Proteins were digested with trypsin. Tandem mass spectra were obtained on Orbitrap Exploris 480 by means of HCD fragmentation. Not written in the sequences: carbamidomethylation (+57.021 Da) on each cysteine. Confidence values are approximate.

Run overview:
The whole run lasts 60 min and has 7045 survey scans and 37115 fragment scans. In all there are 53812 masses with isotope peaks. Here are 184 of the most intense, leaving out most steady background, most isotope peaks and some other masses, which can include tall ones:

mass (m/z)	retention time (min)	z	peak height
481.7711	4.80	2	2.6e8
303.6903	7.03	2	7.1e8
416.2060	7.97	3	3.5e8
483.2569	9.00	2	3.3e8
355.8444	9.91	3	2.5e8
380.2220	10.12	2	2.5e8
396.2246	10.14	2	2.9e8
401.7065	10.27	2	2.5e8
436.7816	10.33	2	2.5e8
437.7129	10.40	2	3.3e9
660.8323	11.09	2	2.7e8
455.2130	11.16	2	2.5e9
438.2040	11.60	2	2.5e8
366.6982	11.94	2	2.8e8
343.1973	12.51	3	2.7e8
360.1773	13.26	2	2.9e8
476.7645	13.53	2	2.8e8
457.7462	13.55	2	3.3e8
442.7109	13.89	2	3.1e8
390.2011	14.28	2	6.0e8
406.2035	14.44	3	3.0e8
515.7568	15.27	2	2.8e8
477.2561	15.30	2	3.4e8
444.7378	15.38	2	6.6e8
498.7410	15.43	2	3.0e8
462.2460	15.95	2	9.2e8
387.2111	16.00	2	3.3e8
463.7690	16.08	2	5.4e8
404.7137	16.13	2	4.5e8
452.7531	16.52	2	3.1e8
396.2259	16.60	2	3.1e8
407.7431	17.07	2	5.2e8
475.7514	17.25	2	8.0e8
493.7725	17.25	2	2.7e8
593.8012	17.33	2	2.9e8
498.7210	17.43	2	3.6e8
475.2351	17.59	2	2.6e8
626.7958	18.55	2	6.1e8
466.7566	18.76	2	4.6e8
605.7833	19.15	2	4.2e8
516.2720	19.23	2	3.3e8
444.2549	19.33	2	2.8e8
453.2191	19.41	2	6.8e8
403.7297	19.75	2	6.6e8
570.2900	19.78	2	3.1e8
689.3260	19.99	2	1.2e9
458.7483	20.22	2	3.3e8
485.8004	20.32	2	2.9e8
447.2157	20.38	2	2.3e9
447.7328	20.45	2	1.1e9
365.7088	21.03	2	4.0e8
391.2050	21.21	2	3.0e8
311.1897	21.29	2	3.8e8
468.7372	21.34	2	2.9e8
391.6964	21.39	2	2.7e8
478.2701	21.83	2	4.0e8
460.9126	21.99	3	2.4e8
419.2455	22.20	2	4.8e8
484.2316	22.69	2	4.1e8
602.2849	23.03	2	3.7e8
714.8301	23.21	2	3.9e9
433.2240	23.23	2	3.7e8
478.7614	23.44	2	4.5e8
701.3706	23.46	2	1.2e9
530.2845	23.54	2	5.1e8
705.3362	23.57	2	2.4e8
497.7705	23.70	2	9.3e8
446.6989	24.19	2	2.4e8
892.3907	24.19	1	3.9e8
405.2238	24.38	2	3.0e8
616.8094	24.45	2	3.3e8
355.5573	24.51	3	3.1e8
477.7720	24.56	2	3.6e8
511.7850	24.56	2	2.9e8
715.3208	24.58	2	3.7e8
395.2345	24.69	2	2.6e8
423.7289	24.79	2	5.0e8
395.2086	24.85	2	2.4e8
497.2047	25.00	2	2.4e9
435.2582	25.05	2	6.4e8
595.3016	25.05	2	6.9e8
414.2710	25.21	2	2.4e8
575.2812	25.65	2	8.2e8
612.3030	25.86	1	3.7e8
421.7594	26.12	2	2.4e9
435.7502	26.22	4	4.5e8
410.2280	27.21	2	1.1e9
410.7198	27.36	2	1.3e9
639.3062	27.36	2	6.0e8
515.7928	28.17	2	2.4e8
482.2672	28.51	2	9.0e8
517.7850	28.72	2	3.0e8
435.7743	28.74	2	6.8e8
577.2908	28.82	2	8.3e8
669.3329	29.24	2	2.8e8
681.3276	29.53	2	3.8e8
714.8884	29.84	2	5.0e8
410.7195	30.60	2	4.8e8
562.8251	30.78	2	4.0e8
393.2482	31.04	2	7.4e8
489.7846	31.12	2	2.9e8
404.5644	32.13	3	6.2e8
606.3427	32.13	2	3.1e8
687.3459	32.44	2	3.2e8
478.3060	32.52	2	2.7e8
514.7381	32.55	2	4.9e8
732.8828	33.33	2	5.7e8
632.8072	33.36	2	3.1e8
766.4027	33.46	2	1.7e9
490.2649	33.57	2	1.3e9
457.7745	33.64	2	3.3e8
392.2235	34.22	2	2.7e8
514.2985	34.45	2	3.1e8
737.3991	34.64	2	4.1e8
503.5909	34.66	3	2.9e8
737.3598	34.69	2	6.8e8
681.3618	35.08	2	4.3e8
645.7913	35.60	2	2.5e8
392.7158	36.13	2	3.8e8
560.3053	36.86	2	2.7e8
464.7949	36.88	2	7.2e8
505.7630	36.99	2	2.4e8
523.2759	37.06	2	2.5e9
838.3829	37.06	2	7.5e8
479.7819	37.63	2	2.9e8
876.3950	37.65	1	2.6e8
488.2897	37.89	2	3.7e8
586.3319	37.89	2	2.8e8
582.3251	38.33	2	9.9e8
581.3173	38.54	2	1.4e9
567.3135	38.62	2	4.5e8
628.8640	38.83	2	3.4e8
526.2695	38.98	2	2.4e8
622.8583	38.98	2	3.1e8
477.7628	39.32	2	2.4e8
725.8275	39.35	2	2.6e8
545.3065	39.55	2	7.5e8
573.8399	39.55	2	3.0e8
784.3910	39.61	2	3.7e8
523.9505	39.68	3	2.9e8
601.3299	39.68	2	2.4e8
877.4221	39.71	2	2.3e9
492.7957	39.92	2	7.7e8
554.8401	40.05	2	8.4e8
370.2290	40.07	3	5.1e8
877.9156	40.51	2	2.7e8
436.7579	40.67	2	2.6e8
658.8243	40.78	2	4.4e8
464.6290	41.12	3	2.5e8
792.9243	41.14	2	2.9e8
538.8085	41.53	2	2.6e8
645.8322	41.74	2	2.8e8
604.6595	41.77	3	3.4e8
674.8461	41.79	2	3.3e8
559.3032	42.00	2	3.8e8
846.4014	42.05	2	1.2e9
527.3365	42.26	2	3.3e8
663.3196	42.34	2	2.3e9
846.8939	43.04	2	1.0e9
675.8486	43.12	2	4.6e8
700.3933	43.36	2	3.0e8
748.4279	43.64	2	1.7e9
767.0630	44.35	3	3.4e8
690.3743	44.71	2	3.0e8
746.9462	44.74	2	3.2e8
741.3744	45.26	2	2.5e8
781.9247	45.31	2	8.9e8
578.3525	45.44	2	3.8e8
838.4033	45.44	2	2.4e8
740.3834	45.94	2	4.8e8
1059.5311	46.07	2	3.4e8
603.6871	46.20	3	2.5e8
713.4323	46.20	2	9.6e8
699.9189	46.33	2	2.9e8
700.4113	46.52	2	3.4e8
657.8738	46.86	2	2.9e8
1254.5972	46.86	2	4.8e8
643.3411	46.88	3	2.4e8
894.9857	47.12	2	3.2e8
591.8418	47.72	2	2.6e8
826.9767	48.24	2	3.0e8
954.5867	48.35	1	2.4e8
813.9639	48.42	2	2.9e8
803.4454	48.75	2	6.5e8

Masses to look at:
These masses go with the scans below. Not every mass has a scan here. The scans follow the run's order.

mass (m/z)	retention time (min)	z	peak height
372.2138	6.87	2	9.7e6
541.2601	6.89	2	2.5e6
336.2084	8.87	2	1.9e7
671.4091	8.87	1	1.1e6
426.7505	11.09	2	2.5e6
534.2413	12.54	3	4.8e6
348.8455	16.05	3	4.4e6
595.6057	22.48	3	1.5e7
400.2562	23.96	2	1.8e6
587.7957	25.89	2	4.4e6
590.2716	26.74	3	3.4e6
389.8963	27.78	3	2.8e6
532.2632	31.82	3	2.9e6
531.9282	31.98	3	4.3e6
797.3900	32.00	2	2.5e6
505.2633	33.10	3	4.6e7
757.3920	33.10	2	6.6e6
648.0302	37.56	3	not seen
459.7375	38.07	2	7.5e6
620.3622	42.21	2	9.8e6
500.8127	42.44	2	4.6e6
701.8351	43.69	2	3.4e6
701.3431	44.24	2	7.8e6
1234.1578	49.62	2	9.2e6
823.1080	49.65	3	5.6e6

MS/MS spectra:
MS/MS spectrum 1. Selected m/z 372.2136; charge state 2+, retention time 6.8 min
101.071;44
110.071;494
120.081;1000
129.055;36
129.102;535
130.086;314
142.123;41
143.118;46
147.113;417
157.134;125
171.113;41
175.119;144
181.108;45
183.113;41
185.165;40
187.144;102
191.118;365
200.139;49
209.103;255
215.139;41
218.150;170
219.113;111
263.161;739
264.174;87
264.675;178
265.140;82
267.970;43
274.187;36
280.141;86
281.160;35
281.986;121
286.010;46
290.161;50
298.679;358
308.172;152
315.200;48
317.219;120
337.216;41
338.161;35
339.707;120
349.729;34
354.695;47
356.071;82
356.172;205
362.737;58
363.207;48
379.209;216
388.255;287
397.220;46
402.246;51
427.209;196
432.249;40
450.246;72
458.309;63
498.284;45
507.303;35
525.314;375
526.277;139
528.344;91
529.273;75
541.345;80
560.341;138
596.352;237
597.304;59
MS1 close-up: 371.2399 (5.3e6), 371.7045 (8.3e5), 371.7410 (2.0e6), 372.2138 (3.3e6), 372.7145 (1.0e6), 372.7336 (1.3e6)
Peak assignments:
120.08 → imm(F)
263.16 → y5++
129.10 → y1-H2O
110.07 → imm(H)
147.11 → y1
525.31 → y5
191.12 → a2
298.68 → y6++
130.09 → y1-NH3
388.26 → y4
209.10 → AH internal
596.35 → y6
379.21 → AHAV internal
356.17 → b3
427.21 → b4
218.15 → y2
308.17 → HAV internal
526.28 → b5
317.22 → y3
219.11 → b2
280.14 → AHA internal
200.14 → y2-H2O
363.21 → precursor-H2O++
143.12 → AV-CO internal
498.28 → a5
181.11 → AH-CO internal
171.11 → AV internal
338.16 → b3-H2O
Possible sequences:
1. FAHAVAK [very high]

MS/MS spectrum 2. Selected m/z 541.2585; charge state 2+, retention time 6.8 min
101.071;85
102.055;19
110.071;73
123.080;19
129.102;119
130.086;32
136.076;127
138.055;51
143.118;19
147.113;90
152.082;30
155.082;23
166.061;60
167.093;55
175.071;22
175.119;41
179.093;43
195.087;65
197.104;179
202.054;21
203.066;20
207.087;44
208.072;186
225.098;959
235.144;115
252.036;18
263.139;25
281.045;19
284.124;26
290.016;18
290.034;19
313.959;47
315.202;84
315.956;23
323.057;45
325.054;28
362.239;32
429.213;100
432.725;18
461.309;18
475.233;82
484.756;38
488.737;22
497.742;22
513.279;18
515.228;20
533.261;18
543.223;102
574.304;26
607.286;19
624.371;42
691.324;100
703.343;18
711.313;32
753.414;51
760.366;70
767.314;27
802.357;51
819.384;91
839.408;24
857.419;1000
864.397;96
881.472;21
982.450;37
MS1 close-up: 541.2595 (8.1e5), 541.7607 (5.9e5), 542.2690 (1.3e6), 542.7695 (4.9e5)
Peak assignments:
136.08 → imm(Y)
129.10 → y1-H2O
235.14 → a2
691.32 → y6
819.38 → y7
147.11 → y1
101.07 → imm(Q)
802.36 → y7-NH3
982.45 → y8
130.09 → y1-NH3
263.14 → b2
102.06 → imm(E)
Possible sequences:
1. VYQSEQAEK [low]

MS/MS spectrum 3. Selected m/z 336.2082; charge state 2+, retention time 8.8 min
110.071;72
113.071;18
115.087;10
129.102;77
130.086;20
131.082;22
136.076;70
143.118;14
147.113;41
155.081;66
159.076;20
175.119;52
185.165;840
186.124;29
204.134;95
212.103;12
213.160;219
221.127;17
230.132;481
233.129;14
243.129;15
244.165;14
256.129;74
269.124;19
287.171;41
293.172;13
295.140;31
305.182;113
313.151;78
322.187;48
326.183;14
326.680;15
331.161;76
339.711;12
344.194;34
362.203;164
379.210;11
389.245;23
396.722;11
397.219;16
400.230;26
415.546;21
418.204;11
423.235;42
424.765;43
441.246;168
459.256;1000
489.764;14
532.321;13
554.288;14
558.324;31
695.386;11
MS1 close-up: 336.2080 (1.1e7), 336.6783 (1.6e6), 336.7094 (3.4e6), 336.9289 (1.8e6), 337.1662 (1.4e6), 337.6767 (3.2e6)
Peak assignments:
459.26 → y5
185.17 → a2
230.13 → y5++
213.16 → b2
441.25 → y5-H2O
362.20 → y4
305.18 → y3
204.13 → y2
313.15 → PGTG internal
129.10 → y1-H2O
256.13 → PGT internal
155.08 → PG internal
287.17 → y3-H2O
147.11 → y1
344.19 → y4-H2O
558.32 → y6
186.12 → y2-H2O
131.08 → GT-CO internal
159.08 → GT internal
130.09 → y1-NH3
221.13 → y5-H2O++
Possible sequences:
1. IVPGTGK [very high]

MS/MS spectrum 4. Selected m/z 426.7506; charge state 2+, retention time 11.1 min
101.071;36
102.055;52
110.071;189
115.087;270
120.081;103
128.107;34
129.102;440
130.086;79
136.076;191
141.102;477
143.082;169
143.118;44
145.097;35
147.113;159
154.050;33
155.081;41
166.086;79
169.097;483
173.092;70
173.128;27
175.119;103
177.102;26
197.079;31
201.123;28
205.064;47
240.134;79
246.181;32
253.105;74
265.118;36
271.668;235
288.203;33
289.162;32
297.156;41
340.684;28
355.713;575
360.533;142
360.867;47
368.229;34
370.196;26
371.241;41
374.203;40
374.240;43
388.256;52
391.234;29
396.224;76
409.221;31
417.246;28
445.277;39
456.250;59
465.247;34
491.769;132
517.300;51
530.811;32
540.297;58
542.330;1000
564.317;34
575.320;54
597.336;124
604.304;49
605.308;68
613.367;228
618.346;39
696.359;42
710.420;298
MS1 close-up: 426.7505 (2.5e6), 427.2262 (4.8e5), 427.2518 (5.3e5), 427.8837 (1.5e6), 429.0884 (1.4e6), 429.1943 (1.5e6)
Peak assignments:
542.33 → y6
355.71 → y8++
169.10 → AP internal
141.10 → AP-CO internal
129.10 → y1-H2O
710.42 → y8
115.09 → a2
271.67 → y6++
613.37 → y7
143.08 → b2
147.11 → y1
240.13 → b3
130.09 → y1-NH3
396.22 → PAAGV internal
374.24 → y4
297.16 → PAAG internal
445.28 → y5
465.25 → PAPAAG internal
246.18 → y2
391.23 → y9++
Possible sequences:
1. AAPAPAAGVK [very high]

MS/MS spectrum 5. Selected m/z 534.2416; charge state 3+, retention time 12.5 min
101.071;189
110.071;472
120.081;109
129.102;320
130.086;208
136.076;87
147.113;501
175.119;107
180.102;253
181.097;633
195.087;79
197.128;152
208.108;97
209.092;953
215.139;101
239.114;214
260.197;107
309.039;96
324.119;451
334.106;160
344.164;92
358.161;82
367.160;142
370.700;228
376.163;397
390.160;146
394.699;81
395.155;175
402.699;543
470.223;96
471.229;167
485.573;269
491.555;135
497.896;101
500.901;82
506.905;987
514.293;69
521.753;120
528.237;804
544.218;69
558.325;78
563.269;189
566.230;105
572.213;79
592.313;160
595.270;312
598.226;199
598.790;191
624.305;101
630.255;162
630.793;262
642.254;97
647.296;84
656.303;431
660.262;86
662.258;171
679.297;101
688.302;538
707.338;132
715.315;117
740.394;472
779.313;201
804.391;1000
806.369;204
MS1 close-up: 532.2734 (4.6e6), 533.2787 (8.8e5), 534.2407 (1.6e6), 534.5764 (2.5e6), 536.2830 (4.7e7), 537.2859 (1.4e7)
Peak assignments:
804.39 → y7
209.09 → b2-NH3
528.24 → precursor-H2O+++
402.70 → y7++
688.30 → y12++
147.11 → y1
740.39 → y7-CH4SO
110.07 → imm(H)
324.12 → b3-NH3
656.30 → y12-CH4SO++
129.10 → y1-H2O
595.27 → y10++
630.79 → y11++
370.70 → y7-CH4SO++
239.11 → TH internal
130.09 → y1-NH3
779.31 → b7-H2O
598.23 → b11-H2O++
598.79 → y11-CH4SO++
101.07 → a1
563.27 → y10-CH4SO++
395.16 → b4-NH3
662.26 → b12-H2O++
471.23 → y8++
334.11 → DAM(ox) internal
592.31 → y5
390.16 → b7-H2O++
491.56 → y13+++
707.34 → y6
521.75 → y9++
260.20 → y2
679.30 → y12-H2O++
208.11 → b2-H2O
642.25 → b6-H2O
660.26 → b6
Possible sequences:
1. QPDAM(ox)THPDGM(ox)QIK [very high]

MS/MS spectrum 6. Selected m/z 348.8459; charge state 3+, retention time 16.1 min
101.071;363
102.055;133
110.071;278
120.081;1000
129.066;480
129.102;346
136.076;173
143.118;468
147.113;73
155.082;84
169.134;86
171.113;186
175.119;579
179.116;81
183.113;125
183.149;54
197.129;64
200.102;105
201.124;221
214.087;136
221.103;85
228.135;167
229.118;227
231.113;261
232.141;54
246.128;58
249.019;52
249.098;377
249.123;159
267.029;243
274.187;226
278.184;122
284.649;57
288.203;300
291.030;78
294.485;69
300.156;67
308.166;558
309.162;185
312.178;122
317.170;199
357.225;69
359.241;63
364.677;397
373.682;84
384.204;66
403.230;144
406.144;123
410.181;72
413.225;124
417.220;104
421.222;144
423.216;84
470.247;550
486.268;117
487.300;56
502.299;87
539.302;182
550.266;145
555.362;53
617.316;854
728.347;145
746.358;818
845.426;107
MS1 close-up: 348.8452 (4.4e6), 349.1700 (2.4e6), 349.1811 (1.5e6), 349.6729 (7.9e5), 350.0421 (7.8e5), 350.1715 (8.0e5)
Peak assignments:
120.08 → imm(F)
617.32 → y5
746.36 → y6
175.12 → y1
470.25 → y4
129.07 → b2
143.12 → AV-CO internal
364.68 → y6-H2O++
101.07 → a2
110.07 → imm(H)
229.12 → VE internal
201.12 → VE-CO internal
171.11 → AV internal
309.16 → y5++
228.14 → GAV internal
728.35 → y6-H2O
102.06 → imm(E)
413.23 → y3
312.18 → y2
845.43 → y7
200.10 → b3
423.22 → y7++
373.68 → y6++
300.16 → y5-H2O++
Possible sequences:
1. AGAVEFGTHR [very high]

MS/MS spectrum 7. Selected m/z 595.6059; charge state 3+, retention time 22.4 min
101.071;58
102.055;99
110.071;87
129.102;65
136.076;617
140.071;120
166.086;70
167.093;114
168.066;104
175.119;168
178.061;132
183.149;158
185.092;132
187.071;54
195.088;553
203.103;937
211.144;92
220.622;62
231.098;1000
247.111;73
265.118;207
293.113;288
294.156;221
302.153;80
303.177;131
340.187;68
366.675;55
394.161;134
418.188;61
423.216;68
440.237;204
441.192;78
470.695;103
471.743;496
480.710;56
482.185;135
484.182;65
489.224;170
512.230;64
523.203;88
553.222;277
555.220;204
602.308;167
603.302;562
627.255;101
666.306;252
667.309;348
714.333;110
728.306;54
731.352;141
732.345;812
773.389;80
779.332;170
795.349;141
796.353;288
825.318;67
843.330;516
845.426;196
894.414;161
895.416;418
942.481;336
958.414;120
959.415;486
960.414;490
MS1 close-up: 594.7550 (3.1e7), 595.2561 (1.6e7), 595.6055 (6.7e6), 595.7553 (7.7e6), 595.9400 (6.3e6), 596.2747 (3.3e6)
Peak assignments:
732.35 → y5
136.08 → imm(Y)
603.30 → y4
195.09 → b2
843.33 → b8
471.74 → y7++
942.48 → y7
293.11 → EY internal
294.16 → b3
265.12 → EY-CO internal
440.24 → y3
845.43 → y6
779.33 → b8-CH4SO
175.12 → y1
183.15 → PL-CO internal
303.18 → y2
167.09 → a2
714.33 → y5-H2O
470.70 → b9++
627.26 → b6
102.06 → imm(E)
211.14 → PL internal
110.07 → imm(H)
302.15 → y4++
441.19 → b4
247.11 → VM(ox) internal
340.19 → PLE internal
423.22 → y6++
825.32 → b8-H2O
512.23 → b5
220.62 → y3++
101.07 → imm(Q)
366.68 → y5++
187.07 → AD internal
728.31 → b7
Possible sequences:
1. GHVM(ox)ADTDPLEYHQR [very high]
Probably mixed in: TEYELACM(ox)R [z=2] - b2 231.10, b3 394.16, y3 482.19, b4 523.20, y4 553.22, y5 666.31, y6 795.35, y7 958.41

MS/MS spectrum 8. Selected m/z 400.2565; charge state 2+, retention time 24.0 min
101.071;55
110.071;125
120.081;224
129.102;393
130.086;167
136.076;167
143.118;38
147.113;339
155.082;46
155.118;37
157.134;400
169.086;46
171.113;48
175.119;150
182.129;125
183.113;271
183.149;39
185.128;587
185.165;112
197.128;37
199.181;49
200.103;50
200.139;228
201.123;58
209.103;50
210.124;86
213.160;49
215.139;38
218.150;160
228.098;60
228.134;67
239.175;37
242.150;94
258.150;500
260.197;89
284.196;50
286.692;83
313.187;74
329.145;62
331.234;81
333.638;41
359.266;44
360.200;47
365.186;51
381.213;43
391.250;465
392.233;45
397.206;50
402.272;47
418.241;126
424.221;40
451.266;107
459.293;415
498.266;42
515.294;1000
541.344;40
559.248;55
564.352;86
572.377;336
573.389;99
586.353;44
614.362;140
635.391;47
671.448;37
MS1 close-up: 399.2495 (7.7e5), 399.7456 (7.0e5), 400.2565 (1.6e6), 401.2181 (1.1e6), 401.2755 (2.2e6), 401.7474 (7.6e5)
Peak assignments:
391.25 → precursor-H2O++
459.29 → y5
129.10 → y1-H2O
147.11 → y1
572.38 → y6
200.14 → a2
130.09 → y1-NH3
218.15 → y2
451.27 → b5-H2O
242.15 → LGA internal
564.35 → b6-H2O
210.12 → b2-H2O
286.69 → y6++
331.23 → y3
313.19 → GALA internal
228.13 → b2
201.12 → y2-NH3
101.07 → a1
635.39 → b7-H2O
402.27 → y4
381.21 → b4-NH3
671.45 → y7
Possible sequences:
1. QVLGALAK [very high]

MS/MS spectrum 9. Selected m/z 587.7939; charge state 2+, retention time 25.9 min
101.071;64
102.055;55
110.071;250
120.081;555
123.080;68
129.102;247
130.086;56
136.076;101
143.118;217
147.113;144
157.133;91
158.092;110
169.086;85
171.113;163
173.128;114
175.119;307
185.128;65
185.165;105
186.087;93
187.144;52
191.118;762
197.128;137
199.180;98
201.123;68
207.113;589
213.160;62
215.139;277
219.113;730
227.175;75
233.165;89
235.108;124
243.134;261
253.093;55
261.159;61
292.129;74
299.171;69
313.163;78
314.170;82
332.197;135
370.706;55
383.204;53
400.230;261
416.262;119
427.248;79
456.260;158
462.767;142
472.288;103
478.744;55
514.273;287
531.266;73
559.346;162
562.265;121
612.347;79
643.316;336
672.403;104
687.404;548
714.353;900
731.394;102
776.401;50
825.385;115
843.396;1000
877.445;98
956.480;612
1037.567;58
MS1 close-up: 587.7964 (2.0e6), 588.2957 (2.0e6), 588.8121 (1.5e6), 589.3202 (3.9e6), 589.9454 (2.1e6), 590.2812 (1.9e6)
Peak assignments:
843.40 → y7
714.35 → y6
191.12 → a2
219.11 → b2
956.48 → y8
120.08 → imm(F)
643.32 → y5
175.12 → y1
514.27 → y4
215.14 → LE-CO internal
243.13 → LE internal
400.23 → y3
332.20 → b3
825.39 → y7-H2O
158.09 → y1-NH3
233.17 → FL-CO internal
314.17 → LEA internal
101.07 → imm(Q)
261.16 → FL internal
102.06 → imm(E)
478.74 → y8++
383.20 → y3-NH3
Possible sequences:
1. AFLEAENPQR [very high]
Probably mixed in: NALTTLPM(ox)GGGK [z=2] - y1 147.11, b2 186.09, b3 299.17, y6 562.27, y8 776.40, y9 877.45

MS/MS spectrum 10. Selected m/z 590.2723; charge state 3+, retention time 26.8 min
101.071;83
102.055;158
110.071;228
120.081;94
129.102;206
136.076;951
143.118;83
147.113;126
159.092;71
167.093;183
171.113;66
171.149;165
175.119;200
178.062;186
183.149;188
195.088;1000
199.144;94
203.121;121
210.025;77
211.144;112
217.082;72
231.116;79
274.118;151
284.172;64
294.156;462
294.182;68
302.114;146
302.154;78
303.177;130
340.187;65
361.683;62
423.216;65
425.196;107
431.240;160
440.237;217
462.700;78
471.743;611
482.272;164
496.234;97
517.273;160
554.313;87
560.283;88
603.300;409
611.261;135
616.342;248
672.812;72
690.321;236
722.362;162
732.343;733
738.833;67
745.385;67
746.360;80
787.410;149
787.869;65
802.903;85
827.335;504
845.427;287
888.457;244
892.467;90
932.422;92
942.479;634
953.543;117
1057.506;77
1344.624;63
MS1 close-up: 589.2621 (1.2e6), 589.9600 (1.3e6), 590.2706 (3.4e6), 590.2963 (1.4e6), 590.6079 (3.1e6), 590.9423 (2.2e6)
Against scan 7, this peptide measures about 16.00 Da lighter. Recurring here: scan 7's y3, y4, y4++, y5, y6, y6++, y7 and y7++. Moved by the same mass, divided by the ion's charge: scan 7's b4 to 425.20, b5 to 496.23, b6 to 611.26, b8 to 827.34, b9++ to 462.70.
Peak assignments:
195.09 → b2
136.08 → imm(Y)
732.34 → y5
942.48 → y7
471.74 → y7++
827.34 → b8
294.16 → b3
603.30 → y4
845.43 → y6
110.07 → imm(H)
440.24 → y3
175.12 → y1
183.15 → PL-CO internal
167.09 → a2
102.06 → imm(E)
611.26 → b6
303.18 → y2
203.12 → VM-CO internal
211.14 → PL internal
425.20 → b4
496.23 → b5
101.07 → imm(Q)
231.12 → VM internal
462.70 → b9++
302.15 → y4++
1057.51 → y8
672.81 → y11++
217.08 → DT internal
340.19 → PLE internal
787.87 → y13++
423.22 → y6++
1344.62 → y11
Possible sequences:
1. GHVMADTDPLEYHQR [very high]

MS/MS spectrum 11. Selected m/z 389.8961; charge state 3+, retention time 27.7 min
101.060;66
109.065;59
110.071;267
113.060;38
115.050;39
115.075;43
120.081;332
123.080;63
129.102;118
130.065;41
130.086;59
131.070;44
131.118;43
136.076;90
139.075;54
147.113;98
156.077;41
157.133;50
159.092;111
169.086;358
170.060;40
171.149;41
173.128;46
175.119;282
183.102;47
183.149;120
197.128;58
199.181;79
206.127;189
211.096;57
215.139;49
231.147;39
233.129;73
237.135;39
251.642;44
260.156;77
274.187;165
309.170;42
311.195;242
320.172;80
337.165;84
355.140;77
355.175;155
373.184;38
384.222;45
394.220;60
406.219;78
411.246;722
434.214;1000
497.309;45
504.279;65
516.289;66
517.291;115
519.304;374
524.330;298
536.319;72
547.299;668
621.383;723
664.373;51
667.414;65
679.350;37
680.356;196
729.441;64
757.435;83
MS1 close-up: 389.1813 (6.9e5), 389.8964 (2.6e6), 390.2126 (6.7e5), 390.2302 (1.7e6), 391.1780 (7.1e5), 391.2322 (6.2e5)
Peak assignments:
434.21 → b3
621.38 → y5
411.25 → y3
547.30 → b4
519.30 → a4
524.33 → y4
175.12 → y1
110.07 → imm(H)
311.20 → y5++
206.13 → y3++
274.19 → y2
136.08 → imm(Y)
757.44 → b6
320.17 → b2
406.22 → a3
729.44 → a6
394.22 → y3-NH3
384.22 → precursor-NH3+++
237.14 → HV internal
Possible sequences:
1. RYNIPIHVR [very high]

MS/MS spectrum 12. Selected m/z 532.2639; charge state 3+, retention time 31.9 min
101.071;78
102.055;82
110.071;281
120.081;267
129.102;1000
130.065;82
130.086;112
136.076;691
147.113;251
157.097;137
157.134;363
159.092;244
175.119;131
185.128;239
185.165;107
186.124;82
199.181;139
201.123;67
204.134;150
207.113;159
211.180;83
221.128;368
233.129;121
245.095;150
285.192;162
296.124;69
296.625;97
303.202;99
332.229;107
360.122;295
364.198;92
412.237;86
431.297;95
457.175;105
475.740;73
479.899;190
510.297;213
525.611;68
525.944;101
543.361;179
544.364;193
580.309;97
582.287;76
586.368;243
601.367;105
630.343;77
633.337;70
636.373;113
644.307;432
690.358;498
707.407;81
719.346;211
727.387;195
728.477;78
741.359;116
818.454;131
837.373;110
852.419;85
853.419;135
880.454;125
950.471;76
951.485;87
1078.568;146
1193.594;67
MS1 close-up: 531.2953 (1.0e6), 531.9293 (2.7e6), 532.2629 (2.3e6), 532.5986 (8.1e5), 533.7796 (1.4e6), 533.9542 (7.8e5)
Peak assignments:
129.10 → y1-H2O
136.08 → imm(Y)
690.36 → y7
644.31 → b6
360.12 → PM(ox)D internal
147.11 → y1
159.09 → imm(W)
285.19 → b3
204.13 → y2
853.42 → y8
741.36 → b7
130.09 → y1-NH3
457.18 → PM(ox)DP internal
303.20 → y3
580.31 → b6-CH4SO
186.12 → b2
950.47 → y9
475.74 → y9++
633.34 → y6
Possible sequences:
1. KGVPM(ox)DPYGGSWVGK selected as M+1 [very high]

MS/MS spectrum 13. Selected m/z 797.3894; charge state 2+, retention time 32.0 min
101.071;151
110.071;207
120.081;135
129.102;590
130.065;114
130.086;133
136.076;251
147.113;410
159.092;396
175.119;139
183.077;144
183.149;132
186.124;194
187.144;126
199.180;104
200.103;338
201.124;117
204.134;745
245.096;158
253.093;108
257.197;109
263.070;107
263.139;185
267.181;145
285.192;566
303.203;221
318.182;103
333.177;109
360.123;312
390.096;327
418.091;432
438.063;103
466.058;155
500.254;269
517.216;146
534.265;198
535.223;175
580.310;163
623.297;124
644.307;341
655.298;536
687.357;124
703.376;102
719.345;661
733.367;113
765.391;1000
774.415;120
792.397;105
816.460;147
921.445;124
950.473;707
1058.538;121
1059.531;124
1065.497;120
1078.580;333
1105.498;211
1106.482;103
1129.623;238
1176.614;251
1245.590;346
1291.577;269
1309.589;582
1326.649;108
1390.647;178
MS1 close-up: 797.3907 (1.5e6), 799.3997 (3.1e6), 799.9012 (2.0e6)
Peak assignments:
765.39 → precursor-CH4SO++
204.13 → y2
950.47 → y9
129.10 → y1-H2O
1309.59 → y12
285.19 → b3
655.30 → y12++
147.11 → y1
159.09 → imm(W)
1245.59 → y12-CH4SO
644.31 → b6
360.12 → PM(ox)D internal
1291.58 → b12
136.08 → imm(Y)
303.20 → y3
1105.50 → b11
186.12 → b2
1390.65 → b13
580.31 → b6-CH4SO
267.18 → b3-H2O
130.09 → y1-NH3
623.30 → y12-CH4SO++
1065.50 → y10
257.20 → a3
1326.65 → b13-CH4SO
Possible sequences:
1. KGVPM(ox)DPYGGSWVGK [very high]

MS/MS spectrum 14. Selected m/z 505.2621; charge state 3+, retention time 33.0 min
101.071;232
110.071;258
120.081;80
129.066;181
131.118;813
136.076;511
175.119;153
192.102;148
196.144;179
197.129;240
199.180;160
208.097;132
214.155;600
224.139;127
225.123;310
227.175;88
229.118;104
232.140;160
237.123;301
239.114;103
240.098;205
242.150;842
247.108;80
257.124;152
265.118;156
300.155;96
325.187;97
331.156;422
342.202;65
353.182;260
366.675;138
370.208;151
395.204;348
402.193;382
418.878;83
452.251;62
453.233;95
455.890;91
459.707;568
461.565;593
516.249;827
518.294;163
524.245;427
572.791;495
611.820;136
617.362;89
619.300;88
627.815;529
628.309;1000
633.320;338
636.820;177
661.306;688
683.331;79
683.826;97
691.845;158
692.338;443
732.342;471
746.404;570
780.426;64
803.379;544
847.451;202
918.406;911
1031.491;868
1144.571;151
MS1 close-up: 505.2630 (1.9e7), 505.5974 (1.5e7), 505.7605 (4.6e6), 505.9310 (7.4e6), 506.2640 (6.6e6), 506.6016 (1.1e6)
Peak assignments:
628.31 → y11-NH3++
918.41 → y8
1031.49 → y9
242.15 → b2
516.25 → y9++
661.31 → y5
214.16 → a2
459.71 → y8++
803.38 → y7
627.82 → y11-H2O++
136.08 → imm(Y)
572.79 → y10++
732.34 → y6
692.34 → y12-NH3++
524.25 → y4
331.16 → y5++
402.19 → y7++
395.20 → y3
225.12 → b2-NH3
353.18 → b3-NH3
110.07 → imm(H)
101.07 → imm(Q)
636.82 → y11++
232.14 → y2
199.18 → IL-CO internal
691.85 → y12-H2O++
175.12 → y1
257.12 → QQ internal
370.21 → b3
1144.57 → y10
366.68 → y6++
224.14 → b2-H2O
229.12 → LD internal
300.16 → LDA internal
227.18 → IL internal
342.20 → ILD internal
Possible sequences:
1. IQQILDAAHEYGR [very high]

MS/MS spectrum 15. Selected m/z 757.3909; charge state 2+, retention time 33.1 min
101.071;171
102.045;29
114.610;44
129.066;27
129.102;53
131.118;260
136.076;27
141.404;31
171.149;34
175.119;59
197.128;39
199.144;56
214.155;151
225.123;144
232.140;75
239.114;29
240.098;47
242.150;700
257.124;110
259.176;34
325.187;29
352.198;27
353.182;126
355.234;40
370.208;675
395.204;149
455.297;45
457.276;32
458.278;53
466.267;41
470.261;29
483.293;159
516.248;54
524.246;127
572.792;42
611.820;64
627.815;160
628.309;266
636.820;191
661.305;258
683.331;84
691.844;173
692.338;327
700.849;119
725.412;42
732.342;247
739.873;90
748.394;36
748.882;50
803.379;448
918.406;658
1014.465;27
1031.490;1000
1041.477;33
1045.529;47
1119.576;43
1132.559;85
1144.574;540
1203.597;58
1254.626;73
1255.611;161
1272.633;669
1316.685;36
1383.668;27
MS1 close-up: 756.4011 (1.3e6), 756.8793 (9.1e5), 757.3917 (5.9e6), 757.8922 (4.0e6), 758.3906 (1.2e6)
Same neutral mass as scan 14, in a different charge state and at about the same time. The peaks in common include scan 14's y6, y7, y8, y9, y9++, y10, y10++ and y11++.
Peak assignments:
1031.49 → y9
242.15 → b2
370.21 → b3
1272.63 → y11
918.41 → y8
1144.57 → y10
803.38 → y7
692.34 → y12-NH3++
628.31 → y11-NH3++
661.31 → y5
732.34 → y6
636.82 → y11++
691.84 → y12-H2O++
101.07 → imm(Q)
1255.61 → y11-NH3
627.82 → y11-H2O++
483.29 → b4
214.16 → a2
395.20 → y3
225.12 → b2-NH3
524.25 → y4
353.18 → b3-NH3
700.85 → y12++
257.12 → QQ internal
232.14 → y2
1254.63 → y11-H2O
175.12 → y1
516.25 → y9++
748.88 → precursor-NH3++
455.30 → a4
1119.58 → b10
572.79 → y10++
466.27 → b4-NH3
355.23 → QIL internal
748.39 → precursor-H2O++
470.26 → QILD internal
1383.67 → y12-NH3
136.08 → imm(Y)
352.20 → b3-H2O
1014.47 → y9-NH3
Possible sequences:
1. IQQILDAAHEYGR [very high]

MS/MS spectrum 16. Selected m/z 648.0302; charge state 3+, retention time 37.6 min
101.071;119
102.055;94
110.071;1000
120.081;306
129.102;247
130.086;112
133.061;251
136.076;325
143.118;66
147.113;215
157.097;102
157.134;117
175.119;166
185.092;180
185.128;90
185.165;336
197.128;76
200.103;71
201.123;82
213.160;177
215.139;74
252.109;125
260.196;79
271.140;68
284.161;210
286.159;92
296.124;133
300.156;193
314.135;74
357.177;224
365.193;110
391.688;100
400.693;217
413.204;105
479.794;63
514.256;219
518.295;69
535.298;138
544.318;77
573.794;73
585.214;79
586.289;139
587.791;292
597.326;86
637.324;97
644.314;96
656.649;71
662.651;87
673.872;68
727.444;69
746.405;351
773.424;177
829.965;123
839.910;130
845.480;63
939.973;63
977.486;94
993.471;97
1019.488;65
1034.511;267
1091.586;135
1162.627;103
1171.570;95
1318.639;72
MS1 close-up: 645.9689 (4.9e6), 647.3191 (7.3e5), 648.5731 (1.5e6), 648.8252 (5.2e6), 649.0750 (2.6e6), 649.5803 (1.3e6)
Peak assignments:
110.07 → imm(H)
129.10 → y1-H2O
147.11 → y1
284.16 → b3
185.09 → b2
773.42 → y15++
535.30 → y5
1091.59 → y10
829.97 → b17++
101.07 → imm(Q)
130.09 → y1-NH3
1162.63 → y11
157.10 → a2
102.06 → imm(E)
271.14 → AQA internal
673.87 → y13++
Possible sequences:
1. SPVIAQALAGEEIKPGPHK [low]
2. SPVIAQALAGEELKPGPHK [low]

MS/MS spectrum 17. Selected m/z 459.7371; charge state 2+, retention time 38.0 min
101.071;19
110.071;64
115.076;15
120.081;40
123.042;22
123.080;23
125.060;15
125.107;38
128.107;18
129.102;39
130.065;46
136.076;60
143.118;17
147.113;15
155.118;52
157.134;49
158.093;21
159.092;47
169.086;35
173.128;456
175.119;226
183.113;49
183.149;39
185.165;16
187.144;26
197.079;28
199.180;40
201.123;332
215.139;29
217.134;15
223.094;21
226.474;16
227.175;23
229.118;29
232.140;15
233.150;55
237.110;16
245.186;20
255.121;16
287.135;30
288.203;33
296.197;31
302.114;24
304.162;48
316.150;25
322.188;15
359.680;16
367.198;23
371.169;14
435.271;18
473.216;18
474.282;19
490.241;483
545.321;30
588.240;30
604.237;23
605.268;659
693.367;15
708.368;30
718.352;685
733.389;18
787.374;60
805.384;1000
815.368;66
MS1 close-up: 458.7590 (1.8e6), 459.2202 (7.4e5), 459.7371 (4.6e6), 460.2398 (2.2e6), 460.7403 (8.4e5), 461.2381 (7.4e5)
Peak assignments:
805.38 → y6
718.35 → y5
605.27 → y4
490.24 → y3
173.13 → a2
201.12 → b2
175.12 → y1
787.37 → y6-H2O
183.11 → b2-H2O
304.16 → y2
159.09 → imm(W)
296.20 → b3-H2O
588.24 → y4-NH3
287.14 → y2-NH3
229.12 → ID internal
316.15 → SID internal
302.11 → DW internal
158.09 → y1-NH3
473.22 → y3-NH3
359.68 → y5++
Possible sequences:
1. LSIDWER [high]

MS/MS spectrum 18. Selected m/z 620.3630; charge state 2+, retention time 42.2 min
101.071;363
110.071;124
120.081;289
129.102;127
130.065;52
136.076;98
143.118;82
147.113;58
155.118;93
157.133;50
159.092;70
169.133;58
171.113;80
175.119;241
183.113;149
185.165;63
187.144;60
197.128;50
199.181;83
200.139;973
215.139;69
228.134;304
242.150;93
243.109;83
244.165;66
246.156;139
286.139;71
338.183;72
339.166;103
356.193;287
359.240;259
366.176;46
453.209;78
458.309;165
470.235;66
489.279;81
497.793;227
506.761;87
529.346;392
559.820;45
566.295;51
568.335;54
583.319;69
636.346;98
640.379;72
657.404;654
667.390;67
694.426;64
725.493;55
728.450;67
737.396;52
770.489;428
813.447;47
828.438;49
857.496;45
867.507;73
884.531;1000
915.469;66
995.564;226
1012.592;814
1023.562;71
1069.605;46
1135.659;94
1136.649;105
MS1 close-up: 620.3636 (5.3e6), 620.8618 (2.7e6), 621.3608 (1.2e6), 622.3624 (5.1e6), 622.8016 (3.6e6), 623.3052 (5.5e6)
Peak assignments:
884.53 → y8
200.14 → a2
1012.59 → y9
657.40 → y6
770.49 → y7
529.35 → y5
101.07 → imm(Q)
228.13 → b2
356.19 → b3
359.24 → y3
175.12 → y1
995.56 → y9-NH3
458.31 → y4
246.16 → y2
339.17 → b3-NH3
242.15 → LQ internal
243.11 → QN internal
143.12 → AV-CO internal
171.11 → AV internal
453.21 → b4-NH3
867.51 → y8-NH3
338.18 → b3-H2O
640.38 → y6-NH3
583.32 → b5
470.24 → b4
566.30 → b5-NH3
Possible sequences:
1. NLQNLQAVLAR [very high]

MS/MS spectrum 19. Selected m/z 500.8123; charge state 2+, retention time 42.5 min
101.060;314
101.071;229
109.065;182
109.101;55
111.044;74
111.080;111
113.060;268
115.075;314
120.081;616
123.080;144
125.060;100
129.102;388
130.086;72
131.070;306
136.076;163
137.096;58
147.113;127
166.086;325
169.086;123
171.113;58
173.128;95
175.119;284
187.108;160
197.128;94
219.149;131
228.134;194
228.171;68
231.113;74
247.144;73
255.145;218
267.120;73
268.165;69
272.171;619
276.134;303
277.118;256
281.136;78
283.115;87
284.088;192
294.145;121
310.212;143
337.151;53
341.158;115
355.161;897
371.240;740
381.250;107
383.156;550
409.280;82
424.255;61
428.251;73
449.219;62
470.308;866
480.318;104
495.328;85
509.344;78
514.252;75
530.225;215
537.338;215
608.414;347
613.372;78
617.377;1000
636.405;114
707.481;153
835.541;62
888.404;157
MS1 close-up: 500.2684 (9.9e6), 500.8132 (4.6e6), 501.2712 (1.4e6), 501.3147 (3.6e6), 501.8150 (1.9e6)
Peak assignments: none made
Possible sequences: not identified

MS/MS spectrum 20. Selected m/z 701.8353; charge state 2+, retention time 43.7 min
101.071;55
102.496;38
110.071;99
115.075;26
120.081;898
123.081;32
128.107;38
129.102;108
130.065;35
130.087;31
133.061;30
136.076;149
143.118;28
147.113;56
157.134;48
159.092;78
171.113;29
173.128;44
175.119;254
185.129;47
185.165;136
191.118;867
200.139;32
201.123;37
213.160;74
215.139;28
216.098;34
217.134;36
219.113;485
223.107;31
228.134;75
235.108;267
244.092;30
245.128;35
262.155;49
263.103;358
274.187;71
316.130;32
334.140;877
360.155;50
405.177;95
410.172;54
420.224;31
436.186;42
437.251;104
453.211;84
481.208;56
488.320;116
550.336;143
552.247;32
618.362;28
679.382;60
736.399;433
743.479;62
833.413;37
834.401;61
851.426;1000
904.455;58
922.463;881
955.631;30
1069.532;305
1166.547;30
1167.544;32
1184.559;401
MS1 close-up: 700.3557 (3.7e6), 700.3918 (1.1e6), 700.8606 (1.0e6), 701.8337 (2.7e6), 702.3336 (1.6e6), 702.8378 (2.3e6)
Peak assignments:
851.43 → y7
120.08 → imm(F)
922.46 → y8
334.14 → b3
191.12 → a2
219.11 → b2
736.40 → y6
1184.56 → y10
263.10 → FD internal
1069.53 → y9
235.11 → FD-CO internal
175.12 → y1
136.08 → imm(Y)
550.34 → y4
437.25 → y3
453.21 → a4
274.19 → y2
834.40 → y7-NH3
679.38 → y5
904.46 → y8-H2O
481.21 → b4
410.17 → FDF internal
833.41 → y7-H2O
316.13 → b3-H2O
552.25 → b5
1167.54 → y10-H2O isotope
420.22 → y3-NH3
1166.55 → y10-H2O
244.09 → AN(deam)G internal
Possible sequences:
1. AFDFAN(deam)GEIYVR [very high]

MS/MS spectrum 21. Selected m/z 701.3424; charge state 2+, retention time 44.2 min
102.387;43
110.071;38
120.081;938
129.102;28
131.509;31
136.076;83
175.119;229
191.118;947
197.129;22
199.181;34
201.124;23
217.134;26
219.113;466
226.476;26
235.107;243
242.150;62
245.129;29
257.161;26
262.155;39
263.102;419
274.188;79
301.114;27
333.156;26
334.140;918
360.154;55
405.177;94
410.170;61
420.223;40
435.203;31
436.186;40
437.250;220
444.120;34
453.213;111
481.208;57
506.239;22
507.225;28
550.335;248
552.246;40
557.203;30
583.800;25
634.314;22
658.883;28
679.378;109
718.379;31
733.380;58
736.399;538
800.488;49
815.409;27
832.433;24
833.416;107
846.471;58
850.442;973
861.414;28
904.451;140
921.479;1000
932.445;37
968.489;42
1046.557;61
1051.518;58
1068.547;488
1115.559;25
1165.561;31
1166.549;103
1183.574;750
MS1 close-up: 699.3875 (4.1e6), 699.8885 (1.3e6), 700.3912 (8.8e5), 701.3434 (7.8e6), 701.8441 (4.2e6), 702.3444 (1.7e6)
Relative to scan 20, this peptide measures about 0.99 Da lighter. Shared peaks include that scan's b4, b5, y1, y2, y3, y4, y5 and y6. Shifted by that mass: that scan's y7 to 850.44, y8 to 921.48, y9 to 1068.55, y10 to 1183.57.
Peak assignments:
921.48 → y8
850.44 → y7
191.12 → a2
120.08 → imm(F)
334.14 → b3
1183.57 → y10
736.40 → y6
1068.55 → y9
219.11 → b2
263.10 → FD internal
550.34 → y4
235.11 → FD-CO internal
175.12 → y1
437.25 → y3
904.45 → y8-NH3
453.21 → a4
679.38 → y5
833.42 → y7-NH3
1166.55 → y10-NH3
136.08 → imm(Y)
274.19 → y2
410.17 → FDF internal
1051.52 → y9-NH3
481.21 → b4
420.22 → y3-NH3
552.25 → b5
1165.56 → y10-H2O
301.11 → NGE internal
257.16 → y2-NH3
333.16 → FAN internal
832.43 → y7-H2O
Possible sequences:
1. AFDFANGEIYVR [very high]

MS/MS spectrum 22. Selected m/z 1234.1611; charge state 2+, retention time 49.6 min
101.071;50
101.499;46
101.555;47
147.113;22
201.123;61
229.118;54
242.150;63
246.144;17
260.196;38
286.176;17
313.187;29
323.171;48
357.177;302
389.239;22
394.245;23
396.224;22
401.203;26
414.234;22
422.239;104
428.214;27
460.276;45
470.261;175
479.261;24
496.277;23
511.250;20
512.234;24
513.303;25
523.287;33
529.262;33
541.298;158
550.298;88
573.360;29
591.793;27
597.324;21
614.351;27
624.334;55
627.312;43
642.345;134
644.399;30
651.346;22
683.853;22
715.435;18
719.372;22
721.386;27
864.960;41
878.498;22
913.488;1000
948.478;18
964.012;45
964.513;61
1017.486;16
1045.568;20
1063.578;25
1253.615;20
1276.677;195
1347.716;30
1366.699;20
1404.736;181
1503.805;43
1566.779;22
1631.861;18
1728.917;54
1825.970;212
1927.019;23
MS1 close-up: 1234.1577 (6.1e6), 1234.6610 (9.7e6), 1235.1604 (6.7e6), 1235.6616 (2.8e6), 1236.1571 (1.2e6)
Peak assignments:
913.49 → y18++
357.18 → b3
1825.97 → y18
1276.68 → y12
1404.74 → y14
470.26 → b4
541.30 → b5
642.35 → b6
422.24 → PPQV internal
550.30 → PPQVGA internal
242.15 → IQ internal
201.12 → a2
964.51 → b9
624.33 → b6-H2O
1728.92 → y17
229.12 → b2
101.07 → imm(Q)
323.17 → PPQ internal
964.01 → y19++
460.28 → y4
1503.81 → y15
864.96 → y17++
260.20 → y2
523.29 → b5-H2O
644.40 → y6
1347.72 → y13
313.19 → QLA internal
573.36 → y5
614.35 → a6
721.39 → b7-H2O
1063.58 → b10
513.30 → a5
479.26 → PPQVG internal
1927.02 → y19
414.23 → QLAT internal
878.50 → y8
147.11 → y1
389.24 → y3
1045.57 → b10-H2O
1631.86 → y16
715.44 → y7
286.18 → LAT internal
Possible sequences:
1. DIQLATPPQVGAPATEYAALAELK [very high]

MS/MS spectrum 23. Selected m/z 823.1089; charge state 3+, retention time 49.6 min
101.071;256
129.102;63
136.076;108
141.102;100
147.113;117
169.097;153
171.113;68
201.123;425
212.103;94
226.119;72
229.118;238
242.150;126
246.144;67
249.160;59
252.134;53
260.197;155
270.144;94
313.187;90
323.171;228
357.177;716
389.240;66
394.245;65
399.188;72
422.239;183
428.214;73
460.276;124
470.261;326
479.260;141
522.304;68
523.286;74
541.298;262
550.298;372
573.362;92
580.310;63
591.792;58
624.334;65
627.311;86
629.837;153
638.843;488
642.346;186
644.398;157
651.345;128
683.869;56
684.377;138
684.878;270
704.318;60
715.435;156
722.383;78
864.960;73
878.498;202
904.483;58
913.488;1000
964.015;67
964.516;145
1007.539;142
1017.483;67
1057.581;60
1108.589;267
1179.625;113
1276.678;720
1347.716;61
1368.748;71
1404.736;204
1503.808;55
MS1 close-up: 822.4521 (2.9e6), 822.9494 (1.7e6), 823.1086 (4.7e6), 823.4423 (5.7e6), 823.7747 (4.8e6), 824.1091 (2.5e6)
The same neutral mass as scan 22, in a different charge state and at about the same time. Recurring here: that scan's y8, y12, y13, y14, y15, y17++, y18++ and y19++.
Peak assignments:
913.49 → y18++
1276.68 → y12
357.18 → b3
638.84 → y12++
201.12 → a2
550.30 → PPQVGA internal
470.26 → b4
1108.59 → y10
541.30 → b5
101.07 → imm(Q)
229.12 → b2
323.17 → PPQ internal
1404.74 → y14
878.50 → y8
642.35 → b6
422.24 → PPQV internal
644.40 → y6
715.44 → y7
260.20 → y2
629.84 → y12-H2O++
169.10 → AP internal
964.52 → b9
1007.54 → y9
479.26 → PPQVG internal
242.15 → IQ internal
460.28 → y4
147.11 → y1
1179.63 → y11
136.08 → imm(Y)
141.10 → AP-CO internal
270.14 → ATP internal
573.36 → y5
313.19 → QLA internal
523.29 → b5-H2O
864.96 → y17++
226.12 → PQ internal
399.19 → PATE internal
964.02 → y19++
389.24 → y3
624.33 → b6-H2O
129.10 → y1-H2O
1347.72 → y13
904.48 → y18-H2O++
1503.81 → y15
252.13 → ATP-H2O internal
Possible sequences:
1. DIQLATPPQVGAPATEYAALAELK [very high]

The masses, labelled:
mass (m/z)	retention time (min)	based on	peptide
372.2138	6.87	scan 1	FAHAVAK
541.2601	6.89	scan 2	VYQSEQAEK (uncertain)
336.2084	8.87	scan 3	IVPGTGK
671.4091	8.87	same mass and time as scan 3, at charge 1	IVPGTGK
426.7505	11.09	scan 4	AAPAPAAGVK
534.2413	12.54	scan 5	QPDAM(ox)THPDGM(ox)QIK
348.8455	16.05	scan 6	AGAVEFGTHR
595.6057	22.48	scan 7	GHVM(ox)ADTDPLEYHQR
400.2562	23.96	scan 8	QVLGALAK
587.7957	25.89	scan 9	AFLEAENPQR
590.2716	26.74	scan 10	GHVMADTDPLEYHQR
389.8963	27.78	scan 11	RYNIPIHVR
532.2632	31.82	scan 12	KGVPM(ox)DPYGGSWVGK selected as M+1
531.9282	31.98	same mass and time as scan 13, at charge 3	KGVPM(ox)DPYGGSWVGK
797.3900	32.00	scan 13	KGVPM(ox)DPYGGSWVGK
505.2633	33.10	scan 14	IQQILDAAHEYGR
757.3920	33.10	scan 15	IQQILDAAHEYGR
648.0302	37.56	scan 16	SPVIAQALAGEEIKPGPHK (I or L uncertain)
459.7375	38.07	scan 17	LSIDWER
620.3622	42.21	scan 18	NLQNLQAVLAR
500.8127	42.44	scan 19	unassigned
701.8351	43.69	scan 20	AFDFAN(deam)GEIYVR
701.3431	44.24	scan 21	AFDFANGEIYVR
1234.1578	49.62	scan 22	DIQLATPPQVGAPATEYAALAELK
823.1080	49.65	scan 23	DIQLATPPQVGAPATEYAALAELK